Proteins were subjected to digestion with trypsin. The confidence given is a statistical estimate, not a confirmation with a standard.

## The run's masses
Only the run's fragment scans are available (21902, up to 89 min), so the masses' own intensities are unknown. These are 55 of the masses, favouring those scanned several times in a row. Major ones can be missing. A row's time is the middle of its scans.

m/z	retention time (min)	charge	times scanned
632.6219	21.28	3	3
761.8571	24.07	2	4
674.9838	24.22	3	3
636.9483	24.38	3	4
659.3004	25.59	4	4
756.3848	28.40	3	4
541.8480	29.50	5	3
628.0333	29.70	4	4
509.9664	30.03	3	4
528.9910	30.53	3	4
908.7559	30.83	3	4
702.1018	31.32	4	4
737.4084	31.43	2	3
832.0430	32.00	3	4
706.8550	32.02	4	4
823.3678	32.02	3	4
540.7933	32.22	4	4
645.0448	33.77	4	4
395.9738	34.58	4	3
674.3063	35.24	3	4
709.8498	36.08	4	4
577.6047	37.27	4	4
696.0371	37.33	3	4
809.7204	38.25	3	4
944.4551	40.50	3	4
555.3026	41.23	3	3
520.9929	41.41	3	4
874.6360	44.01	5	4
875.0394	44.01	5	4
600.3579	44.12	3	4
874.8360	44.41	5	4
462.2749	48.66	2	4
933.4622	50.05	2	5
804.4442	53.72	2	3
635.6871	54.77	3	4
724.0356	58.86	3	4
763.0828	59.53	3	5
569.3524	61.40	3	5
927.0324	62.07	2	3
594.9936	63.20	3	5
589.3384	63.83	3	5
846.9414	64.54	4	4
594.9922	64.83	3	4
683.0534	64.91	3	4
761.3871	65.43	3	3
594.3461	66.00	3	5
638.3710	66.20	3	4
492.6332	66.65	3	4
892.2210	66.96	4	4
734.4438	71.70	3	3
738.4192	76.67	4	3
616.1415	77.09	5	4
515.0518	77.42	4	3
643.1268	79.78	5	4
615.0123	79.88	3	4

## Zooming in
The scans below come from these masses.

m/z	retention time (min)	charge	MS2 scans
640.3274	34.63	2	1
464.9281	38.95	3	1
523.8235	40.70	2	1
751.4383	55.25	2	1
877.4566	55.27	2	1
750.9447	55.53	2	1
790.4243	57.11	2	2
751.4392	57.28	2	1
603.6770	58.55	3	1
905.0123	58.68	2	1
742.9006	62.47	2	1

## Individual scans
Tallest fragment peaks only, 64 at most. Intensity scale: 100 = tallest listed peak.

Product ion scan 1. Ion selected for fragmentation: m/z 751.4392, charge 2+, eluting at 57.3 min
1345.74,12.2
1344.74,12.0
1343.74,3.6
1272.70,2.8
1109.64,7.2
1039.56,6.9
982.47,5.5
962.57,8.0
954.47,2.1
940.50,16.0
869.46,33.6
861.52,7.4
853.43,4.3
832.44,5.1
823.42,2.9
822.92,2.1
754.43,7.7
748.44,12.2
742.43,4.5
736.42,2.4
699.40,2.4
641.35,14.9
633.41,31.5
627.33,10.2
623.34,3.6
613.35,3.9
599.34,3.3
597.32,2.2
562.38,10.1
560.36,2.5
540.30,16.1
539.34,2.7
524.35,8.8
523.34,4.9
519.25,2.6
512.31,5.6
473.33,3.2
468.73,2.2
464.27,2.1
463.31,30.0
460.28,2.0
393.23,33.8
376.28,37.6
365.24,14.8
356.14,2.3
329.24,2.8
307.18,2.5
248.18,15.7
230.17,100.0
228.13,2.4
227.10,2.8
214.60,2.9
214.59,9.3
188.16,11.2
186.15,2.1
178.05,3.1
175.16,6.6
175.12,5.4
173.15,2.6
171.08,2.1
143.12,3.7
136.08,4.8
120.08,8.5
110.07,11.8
Candidate: [TMT6plex]-YFTLN[Deamidated]AVSK[TMT6plex], 99%
Fragment ions: 376.28 is y1+ | 463.31 is y2+ | 562.38 is y3+ | 633.41 is y4+ | 748.44 is y5+ | 861.52 is y6+ | 962.57 is y7+ | 1109.64 is y8+ | 393.23 is b1+ | 540.30 is b2+ | 641.35 is b3+ | 754.43 is b4+ | 869.46 is b5+ | 940.50 is b6+ | 1039.56 is b7+ | 623.34 is b3-H2O+ | 736.42 is b4-H2O+ | 365.24 is a1+ | 512.31 is a2+ | 613.35 is a3+ | 742.43 is precursor-H2O++ | 120.08 is imm(F) | 136.08 is imm(Y) | 230.17 is tag ion

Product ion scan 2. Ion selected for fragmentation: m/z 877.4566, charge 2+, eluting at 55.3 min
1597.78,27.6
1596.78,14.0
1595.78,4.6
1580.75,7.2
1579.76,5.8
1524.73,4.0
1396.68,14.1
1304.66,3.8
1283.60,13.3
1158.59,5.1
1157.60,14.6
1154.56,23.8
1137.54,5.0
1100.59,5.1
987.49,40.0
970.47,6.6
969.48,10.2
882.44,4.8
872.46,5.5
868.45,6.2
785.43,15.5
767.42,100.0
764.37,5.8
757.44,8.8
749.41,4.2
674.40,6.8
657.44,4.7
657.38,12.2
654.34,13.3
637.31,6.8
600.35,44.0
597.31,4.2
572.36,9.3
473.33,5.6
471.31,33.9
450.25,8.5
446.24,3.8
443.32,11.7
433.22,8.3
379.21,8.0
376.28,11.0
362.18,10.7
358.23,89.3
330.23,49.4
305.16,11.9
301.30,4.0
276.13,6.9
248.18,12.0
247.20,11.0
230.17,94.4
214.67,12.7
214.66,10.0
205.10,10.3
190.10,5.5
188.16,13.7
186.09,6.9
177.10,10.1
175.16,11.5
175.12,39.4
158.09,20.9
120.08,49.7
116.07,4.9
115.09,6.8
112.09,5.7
Candidate: [TMT6plex]-QLEGQSDLGFAGFR, 99%
Fragment ions: 175.12 is y1+ | 379.21 is y3+ | 450.25 is y4+ | 597.31 is y5+ | 654.34 is y6+ | 767.42 is y7+ | 882.44 is y8+ | 969.48 is y9+ | 1154.56 is y11+ | 1283.60 is y12+ | 1396.68 is y13+ | 358.23 is b1+ | 471.31 is b2+ | 600.35 is b3+ | 657.38 is b4+ | 785.43 is b5+ | 872.46 is b6+ | 987.49 is b7+ | 1157.60 is b9+ | 1304.66 is b10+ | 158.09 is y1-NH3+ | 305.16 is y2-NH3+ | 362.18 is y3-NH3+ | 433.22 is y4-NH3+ | 637.31 is y6-NH3+ | 1137.54 is y11-NH3+ | 970.47 is b7-NH3+ | 330.23 is a1+ | 443.32 is a2+ | 572.36 is a3+ | 757.44 is a5+ | 868.45 is precursor-H2O++ | 177.10 is internal GF-CO | 186.09 is internal GQ | 205.10 is internal GF | 276.13 is internal GFA | 112.09 is imm(R-NH3) | 120.08 is imm(F) | 230.17 is tag ion

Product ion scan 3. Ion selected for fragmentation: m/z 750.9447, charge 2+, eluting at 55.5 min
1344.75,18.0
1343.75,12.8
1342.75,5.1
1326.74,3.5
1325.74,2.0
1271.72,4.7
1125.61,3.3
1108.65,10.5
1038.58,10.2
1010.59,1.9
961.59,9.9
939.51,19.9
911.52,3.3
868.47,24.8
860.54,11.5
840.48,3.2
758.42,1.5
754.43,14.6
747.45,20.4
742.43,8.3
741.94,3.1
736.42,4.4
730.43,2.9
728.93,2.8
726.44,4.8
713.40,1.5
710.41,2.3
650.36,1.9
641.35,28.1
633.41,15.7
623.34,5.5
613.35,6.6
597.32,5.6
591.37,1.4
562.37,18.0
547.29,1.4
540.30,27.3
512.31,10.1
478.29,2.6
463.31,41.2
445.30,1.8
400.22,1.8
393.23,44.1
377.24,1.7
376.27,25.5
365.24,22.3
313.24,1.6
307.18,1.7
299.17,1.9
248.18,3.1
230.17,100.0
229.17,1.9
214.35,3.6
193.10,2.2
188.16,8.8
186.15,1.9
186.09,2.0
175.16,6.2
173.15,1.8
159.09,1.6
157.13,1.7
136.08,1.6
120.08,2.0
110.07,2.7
Relative to scan 1, the neutral mass is about 0.99 Da lighter. The peaks in common include that scan's b1+, b2+, b3+, b4+, y1+, y2+, y3+ and y4+. Shifted by that mass: that scan's b5+ to 868.47, b6+ to 939.51, b7+ to 1038.58, y5+ to 747.45, y6+ to 860.54.
Candidate: [TMT6plex]-YFTLNAVSK[TMT6plex], 99%
Fragment ions: 376.27 is y1+ | 463.31 is y2+ | 562.37 is y3+ | 633.41 is y4+ | 747.45 is y5+ | 860.54 is y6+ | 961.59 is y7+ | 1108.65 is y8+ | 393.23 is b1+ | 540.30 is b2+ | 641.35 is b3+ | 754.43 is b4+ | 868.47 is b5+ | 939.51 is b6+ | 1038.58 is b7+ | 1125.61 is b8+ | 445.30 is y2-H2O+ | 730.43 is y5-NH3+ | 623.34 is b3-H2O+ | 736.42 is b4-H2O+ | 365.24 is a1+ | 512.31 is a2+ | 613.35 is a3+ | 726.44 is a4+ | 840.48 is a5+ | 911.52 is a6+ | 1010.59 is a7+ | 741.94 is precursor-H2O++ | 742.43 is precursor-NH3++ | 186.09 is internal NA | 299.17 is internal LNA | 400.22 is internal TLNA | 120.08 is imm(F) | 136.08 is imm(Y) | 230.17 is tag ion

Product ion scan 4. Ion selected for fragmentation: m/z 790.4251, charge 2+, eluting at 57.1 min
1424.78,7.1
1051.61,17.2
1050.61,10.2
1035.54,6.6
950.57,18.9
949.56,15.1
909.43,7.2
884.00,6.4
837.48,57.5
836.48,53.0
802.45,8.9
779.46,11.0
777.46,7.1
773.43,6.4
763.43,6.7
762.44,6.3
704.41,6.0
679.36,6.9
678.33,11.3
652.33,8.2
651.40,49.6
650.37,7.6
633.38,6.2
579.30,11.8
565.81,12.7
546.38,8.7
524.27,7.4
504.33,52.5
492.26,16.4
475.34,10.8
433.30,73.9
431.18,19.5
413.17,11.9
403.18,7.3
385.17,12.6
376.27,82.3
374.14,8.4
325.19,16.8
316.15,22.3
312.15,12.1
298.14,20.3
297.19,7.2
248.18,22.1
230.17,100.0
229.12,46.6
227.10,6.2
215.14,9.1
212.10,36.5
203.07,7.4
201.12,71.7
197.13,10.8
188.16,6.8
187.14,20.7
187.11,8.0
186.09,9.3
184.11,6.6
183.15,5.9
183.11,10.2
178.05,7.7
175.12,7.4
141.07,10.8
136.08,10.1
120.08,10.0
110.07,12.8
Candidate: DLSDVTLGQFAGK[TMT6plex], 90%
Fragment ions: 376.27 is y1+ | 433.30 is y2+ | 504.33 is y3+ | 651.40 is y4+ | 779.46 is y5+ | 836.48 is y6+ | 949.56 is y7+ | 1050.61 is y8+ | 229.12 is b2+ | 316.15 is b3+ | 431.18 is b4+ | 762.44 is y5-NH3+ | 298.14 is b3-H2O+ | 413.17 is b4-H2O+ | 201.12 is a2+ | 403.18 is a4+ | 186.09 is internal GQ | 187.14 is internal TL-CO | 197.13 is internal TL-H2O | 203.07 is internal SD | 215.14 is internal TL | 120.08 is imm(F) | 230.17 is tag ion

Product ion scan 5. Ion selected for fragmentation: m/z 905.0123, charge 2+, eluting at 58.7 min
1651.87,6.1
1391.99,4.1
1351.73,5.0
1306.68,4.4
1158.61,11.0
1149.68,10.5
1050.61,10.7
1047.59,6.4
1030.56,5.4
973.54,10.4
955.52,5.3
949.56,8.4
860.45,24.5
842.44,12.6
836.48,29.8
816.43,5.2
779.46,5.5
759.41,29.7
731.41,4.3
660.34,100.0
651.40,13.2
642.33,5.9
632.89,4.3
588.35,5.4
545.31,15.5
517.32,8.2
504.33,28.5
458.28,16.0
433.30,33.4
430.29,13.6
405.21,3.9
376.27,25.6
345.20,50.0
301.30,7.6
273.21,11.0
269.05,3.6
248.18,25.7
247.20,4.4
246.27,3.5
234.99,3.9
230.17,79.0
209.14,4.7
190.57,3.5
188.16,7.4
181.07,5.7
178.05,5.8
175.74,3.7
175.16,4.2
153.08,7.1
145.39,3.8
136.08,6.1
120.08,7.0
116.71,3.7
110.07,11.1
Against scan 4, this peptide measures about 229.17 Da heavier. Shared peaks include that scan's y1+, y2+, y3+, y4+, y5+, y6+, y7+ and y8+. Moved by the same mass: that scan's b2+ to 458.28, b3+ to 545.31, b4+ to 660.34.
Candidate: [TMT6plex]-DLSDVTLGQFAGK[TMT6plex], 99%
Fragment ions: 376.27 is y1+ | 433.30 is y2+ | 504.33 is y3+ | 651.40 is y4+ | 779.46 is y5+ | 836.48 is y6+ | 949.56 is y7+ | 1050.61 is y8+ | 1149.68 is y9+ | 1351.73 is y11+ | 345.20 is b1+ | 458.28 is b2+ | 545.31 is b3+ | 660.34 is b4+ | 759.41 is b5+ | 860.45 is b6+ | 973.54 is b7+ | 1030.56 is b8+ | 1158.61 is b9+ | 642.33 is b4-H2O+ | 842.44 is b6-H2O+ | 955.52 is b7-H2O+ | 430.29 is a2+ | 517.32 is a3+ | 731.41 is a5+ | 120.08 is imm(F) | 230.17 is tag ion

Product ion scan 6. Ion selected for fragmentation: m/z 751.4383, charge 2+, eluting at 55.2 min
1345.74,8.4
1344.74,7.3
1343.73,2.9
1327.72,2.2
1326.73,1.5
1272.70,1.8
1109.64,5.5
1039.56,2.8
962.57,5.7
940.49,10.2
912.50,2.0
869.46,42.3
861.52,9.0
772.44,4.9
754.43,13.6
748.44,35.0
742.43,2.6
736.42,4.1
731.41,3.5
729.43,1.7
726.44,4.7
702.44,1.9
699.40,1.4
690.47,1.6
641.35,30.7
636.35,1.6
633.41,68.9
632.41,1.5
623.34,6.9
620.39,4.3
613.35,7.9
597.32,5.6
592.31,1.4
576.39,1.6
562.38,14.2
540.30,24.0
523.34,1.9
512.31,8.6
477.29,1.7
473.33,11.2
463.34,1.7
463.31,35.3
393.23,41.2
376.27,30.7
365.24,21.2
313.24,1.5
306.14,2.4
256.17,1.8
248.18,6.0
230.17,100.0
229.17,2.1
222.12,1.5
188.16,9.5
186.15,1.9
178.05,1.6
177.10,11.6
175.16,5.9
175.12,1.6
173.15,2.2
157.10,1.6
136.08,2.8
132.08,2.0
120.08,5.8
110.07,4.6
Same precursor as scan 1, but 2 min earlier. The peaks in common include scan 1's y1+, y2+, y3+, y4+, y5+, y6+, y7+ and y8+.
Candidate: [TMT6plex]-YFTLN[Deamidated]AVSK[TMT6plex], 99%
Fragment ions: 376.27 is y1+ | 463.31 is y2+ | 562.38 is y3+ | 633.41 is y4+ | 748.44 is y5+ | 861.52 is y6+ | 962.57 is y7+ | 1109.64 is y8+ | 393.23 is b1+ | 540.30 is b2+ | 641.35 is b3+ | 754.43 is b4+ | 869.46 is b5+ | 940.49 is b6+ | 1039.56 is b7+ | 731.41 is y5-NH3+ | 623.34 is b3-H2O+ | 736.42 is b4-H2O+ | 365.24 is a1+ | 512.31 is a2+ | 613.35 is a3+ | 726.44 is a4+ | 912.50 is a6+ | 742.43 is precursor-H2O++ | 120.08 is imm(F) | 136.08 is imm(Y) | 230.17 is tag ion

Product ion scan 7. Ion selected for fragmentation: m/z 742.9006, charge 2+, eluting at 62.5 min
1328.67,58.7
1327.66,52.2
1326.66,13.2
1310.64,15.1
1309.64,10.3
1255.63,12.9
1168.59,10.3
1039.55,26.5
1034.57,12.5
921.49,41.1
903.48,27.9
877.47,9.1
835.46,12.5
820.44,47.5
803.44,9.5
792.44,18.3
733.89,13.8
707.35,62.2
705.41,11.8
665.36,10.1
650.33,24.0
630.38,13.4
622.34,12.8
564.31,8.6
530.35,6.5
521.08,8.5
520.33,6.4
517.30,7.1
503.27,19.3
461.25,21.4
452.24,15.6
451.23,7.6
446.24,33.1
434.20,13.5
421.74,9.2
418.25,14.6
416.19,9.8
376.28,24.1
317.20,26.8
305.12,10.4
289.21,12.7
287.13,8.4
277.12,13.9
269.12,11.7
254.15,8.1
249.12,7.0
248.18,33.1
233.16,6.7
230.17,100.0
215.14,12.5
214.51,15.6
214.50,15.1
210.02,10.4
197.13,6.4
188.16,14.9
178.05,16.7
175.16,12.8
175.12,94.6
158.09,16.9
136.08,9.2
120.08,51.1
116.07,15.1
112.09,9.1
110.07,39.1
Candidate: [TMT6plex]-SEGFGITLFER, 99%
Fragment ions: 175.12 is y1+ | 451.23 is y3+ | 564.31 is y4+ | 665.36 is y5+ | 835.46 is y7+ | 1039.55 is y9+ | 1168.59 is y10+ | 317.20 is b1+ | 446.24 is b2+ | 503.27 is b3+ | 650.33 is b4+ | 707.35 is b5+ | 820.44 is b6+ | 921.49 is b7+ | 1034.57 is b8+ | 158.09 is y1-NH3+ | 287.13 is y2-NH3+ | 434.20 is y3-NH3+ | 903.48 is b7-H2O+ | 289.21 is a1+ | 418.25 is a2+ | 622.34 is a4+ | 792.44 is a6+ | 733.89 is precursor-H2O++ | 197.13 is internal IT-H2O | 215.14 is internal IT | 249.12 is internal FE-CO | 277.12 is internal FE | 112.09 is imm(R-NH3) | 120.08 is imm(F) | 230.17 is tag ion

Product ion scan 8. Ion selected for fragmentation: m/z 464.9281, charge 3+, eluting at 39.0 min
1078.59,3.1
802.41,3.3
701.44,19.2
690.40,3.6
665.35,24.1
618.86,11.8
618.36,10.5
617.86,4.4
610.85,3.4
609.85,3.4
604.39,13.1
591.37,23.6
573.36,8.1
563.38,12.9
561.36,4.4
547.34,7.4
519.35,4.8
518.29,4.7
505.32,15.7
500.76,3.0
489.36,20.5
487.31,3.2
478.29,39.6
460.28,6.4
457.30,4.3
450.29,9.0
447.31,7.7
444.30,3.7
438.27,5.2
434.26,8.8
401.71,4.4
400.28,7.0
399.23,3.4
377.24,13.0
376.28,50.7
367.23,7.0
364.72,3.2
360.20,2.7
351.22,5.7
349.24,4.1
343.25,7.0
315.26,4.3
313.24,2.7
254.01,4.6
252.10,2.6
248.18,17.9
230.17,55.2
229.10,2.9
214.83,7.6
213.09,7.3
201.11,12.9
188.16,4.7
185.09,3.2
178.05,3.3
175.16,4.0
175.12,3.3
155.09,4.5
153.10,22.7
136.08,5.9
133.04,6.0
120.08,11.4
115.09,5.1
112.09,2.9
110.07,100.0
Candidate: [TMT6plex]-FTIHC[Carbamidomethyl]EK[TMT6plex], 99%
Fragment ions: 376.28 is y1+ | 505.32 is y2+ | 665.35 is y3+ | 802.41 is y4+ | 401.71 is y4++ | 377.24 is b1+ | 478.29 is b2+ | 591.37 is b3+ | 364.72 is b4++ | 487.31 is y2-H2O+ | 460.28 is b2-H2O+ | 573.36 is b3-H2O+ | 349.24 is a1+ | 450.29 is a2+ | 563.38 is a3+ | 110.07 is imm(H) | 120.08 is imm(F) | 133.04 is imm(C(cam)) | 230.17 is tag ion

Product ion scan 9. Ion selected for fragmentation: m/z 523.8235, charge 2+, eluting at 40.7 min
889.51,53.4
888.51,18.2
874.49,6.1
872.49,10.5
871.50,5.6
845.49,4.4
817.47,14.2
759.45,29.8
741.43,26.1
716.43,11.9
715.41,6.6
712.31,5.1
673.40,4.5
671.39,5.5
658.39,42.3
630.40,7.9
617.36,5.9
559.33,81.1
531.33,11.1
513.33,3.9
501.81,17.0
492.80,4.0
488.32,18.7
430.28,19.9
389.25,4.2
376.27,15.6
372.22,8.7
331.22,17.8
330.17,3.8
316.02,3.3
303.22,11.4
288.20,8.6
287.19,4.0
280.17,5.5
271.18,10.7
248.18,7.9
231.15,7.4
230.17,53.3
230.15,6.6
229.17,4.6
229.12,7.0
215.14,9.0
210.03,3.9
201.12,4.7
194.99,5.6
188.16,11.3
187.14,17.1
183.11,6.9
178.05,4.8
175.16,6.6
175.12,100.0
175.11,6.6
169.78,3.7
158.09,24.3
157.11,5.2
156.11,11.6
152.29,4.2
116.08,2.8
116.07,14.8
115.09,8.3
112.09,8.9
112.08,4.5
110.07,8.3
Candidate: [TMT6plex]-TVEVTLR, 99%
Fragment ions: 175.12 is y1+ | 288.20 is y2+ | 389.25 is y3+ | 488.32 is y4+ | 617.36 is y5+ | 716.43 is y6+ | 331.22 is b1+ | 430.28 is b2+ | 559.33 is b3+ | 658.39 is b4+ | 759.45 is b5+ | 157.11 is y1-H2O+ | 158.09 is y1-NH3+ | 271.18 is y2-NH3+ | 372.22 is y3-NH3+ | 741.43 is b5-H2O+ | 303.22 is a1+ | 531.33 is a3+ | 630.40 is a4+ | 183.11 is internal VT-H2O | 187.14 is internal TL-CO | 201.12 is internal VT | 215.14 is internal TL | 229.12 is internal VE | 330.17 is internal EVT | 112.09 is imm(R-NH3) | 230.17 is tag ion

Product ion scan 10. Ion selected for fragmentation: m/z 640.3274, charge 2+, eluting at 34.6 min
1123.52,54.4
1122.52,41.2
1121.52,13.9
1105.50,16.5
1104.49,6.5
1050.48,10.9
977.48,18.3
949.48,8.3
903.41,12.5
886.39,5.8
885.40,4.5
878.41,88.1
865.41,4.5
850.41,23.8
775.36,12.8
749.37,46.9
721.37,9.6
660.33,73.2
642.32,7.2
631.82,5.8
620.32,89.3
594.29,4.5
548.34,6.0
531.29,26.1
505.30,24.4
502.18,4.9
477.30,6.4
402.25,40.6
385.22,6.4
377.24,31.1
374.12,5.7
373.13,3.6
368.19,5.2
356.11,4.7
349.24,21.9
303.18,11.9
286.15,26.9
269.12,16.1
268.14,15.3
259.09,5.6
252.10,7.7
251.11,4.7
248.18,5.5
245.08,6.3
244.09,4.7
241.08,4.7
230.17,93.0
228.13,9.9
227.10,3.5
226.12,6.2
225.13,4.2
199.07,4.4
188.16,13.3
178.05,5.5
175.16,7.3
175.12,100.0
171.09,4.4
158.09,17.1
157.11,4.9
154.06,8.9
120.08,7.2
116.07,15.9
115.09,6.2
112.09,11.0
Candidate: [TMT6plex]-FQDEEVQR, 99%
Fragment ions: 175.12 is y1+ | 303.18 is y2+ | 402.25 is y3+ | 531.29 is y4+ | 660.33 is y5+ | 775.36 is y6+ | 903.41 is y7+ | 377.24 is b1+ | 505.30 is b2+ | 620.32 is b3+ | 749.37 is b4+ | 878.41 is b5+ | 977.48 is b6+ | 157.11 is y1-H2O+ | 158.09 is y1-NH3+ | 286.15 is y2-NH3+ | 385.22 is y3-NH3+ | 642.32 is y5-H2O+ | 885.40 is y7-H2O+ | 886.39 is y7-NH3+ | 349.24 is a1+ | 477.30 is a2+ | 721.37 is a4+ | 850.41 is a5+ | 949.48 is a6+ | 631.82 is precursor-NH3++ | 228.13 is internal VQ | 241.08 is internal EE-H2O | 244.09 is internal QD | 245.08 is internal DE | 259.09 is internal EE | 356.11 is internal DEE-H2O | 373.13 is internal QDE | 374.12 is internal DEE | 502.18 is internal QDEE | 112.09 is imm(R-NH3) | 120.08 is imm(F) | 230.17 is tag ion

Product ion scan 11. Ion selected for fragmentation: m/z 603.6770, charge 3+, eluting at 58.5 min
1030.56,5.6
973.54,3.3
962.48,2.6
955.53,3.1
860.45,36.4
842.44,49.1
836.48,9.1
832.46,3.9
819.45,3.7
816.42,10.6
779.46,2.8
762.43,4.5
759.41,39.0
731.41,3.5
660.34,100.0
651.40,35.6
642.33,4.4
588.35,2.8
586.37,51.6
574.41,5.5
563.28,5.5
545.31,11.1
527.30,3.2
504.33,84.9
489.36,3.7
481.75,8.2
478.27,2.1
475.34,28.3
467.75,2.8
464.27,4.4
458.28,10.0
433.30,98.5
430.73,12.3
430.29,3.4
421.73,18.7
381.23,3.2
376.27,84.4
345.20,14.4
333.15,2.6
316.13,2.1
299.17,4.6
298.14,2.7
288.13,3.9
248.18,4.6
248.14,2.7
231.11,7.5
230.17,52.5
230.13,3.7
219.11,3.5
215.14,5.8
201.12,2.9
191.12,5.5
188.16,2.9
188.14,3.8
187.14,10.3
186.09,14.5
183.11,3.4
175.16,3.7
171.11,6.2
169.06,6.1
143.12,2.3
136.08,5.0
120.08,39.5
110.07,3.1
The same neutral mass as scan 5, at another charge and at about the same time. Shared peaks include scan 5's b7+, b8+, y1+, y2+, y3+, y4+, y5+ and y6+.
Candidate: [TMT6plex]-DLSDVTLGQFAGK[TMT6plex], 99%
Fragment ions: 376.27 is y1+ | 433.30 is y2+ | 504.33 is y3+ | 651.40 is y4+ | 779.46 is y5+ | 836.48 is y6+ | 345.20 is b1+ | 458.28 is b2+ | 545.31 is b3+ | 660.34 is b4+ | 759.41 is b5+ | 860.45 is b6+ | 973.54 is b7+ | 1030.56 is b8+ | 762.43 is y5-NH3+ | 819.45 is y6-NH3+ | 527.30 is b3-H2O+ | 642.33 is b4-H2O+ | 842.44 is b6-H2O+ | 955.53 is b7-H2O+ | 430.29 is a2+ | 731.41 is a5+ | 832.46 is a6+ | 143.12 is internal LG-CO | 171.11 is internal LG | 183.11 is internal LS-H2O | 186.09 is internal GQ | 187.14 is internal TL-CO | 191.12 is internal FA-CO | 201.12 is internal LS | 215.14 is internal TL | 219.11 is internal FA | 299.17 is internal LGQ | 333.15 is internal GQF | 120.08 is imm(F) | 230.17 is tag ion

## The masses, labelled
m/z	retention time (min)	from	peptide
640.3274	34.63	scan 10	[TMT6plex]-FQDEEVQR
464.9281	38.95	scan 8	[TMT6plex]-FTIHC[Carbamidomethyl]EK[TMT6plex]
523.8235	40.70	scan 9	[TMT6plex]-TVEVTLR
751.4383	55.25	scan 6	[TMT6plex]-YFTLN[Deamidated]AVSK[TMT6plex]
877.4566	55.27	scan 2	[TMT6plex]-QLEGQSDLGFAGFR
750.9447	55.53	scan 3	[TMT6plex]-YFTLNAVSK[TMT6plex]
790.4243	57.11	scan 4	DLSDVTLGQFAGK[TMT6plex]
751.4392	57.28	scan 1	[TMT6plex]-YFTLN[Deamidated]AVSK[TMT6plex]
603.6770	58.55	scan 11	[TMT6plex]-DLSDVTLGQFAGK[TMT6plex]
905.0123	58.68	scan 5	[TMT6plex]-DLSDVTLGQFAGK[TMT6plex]
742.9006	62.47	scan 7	[TMT6plex]-SEGFGITLFER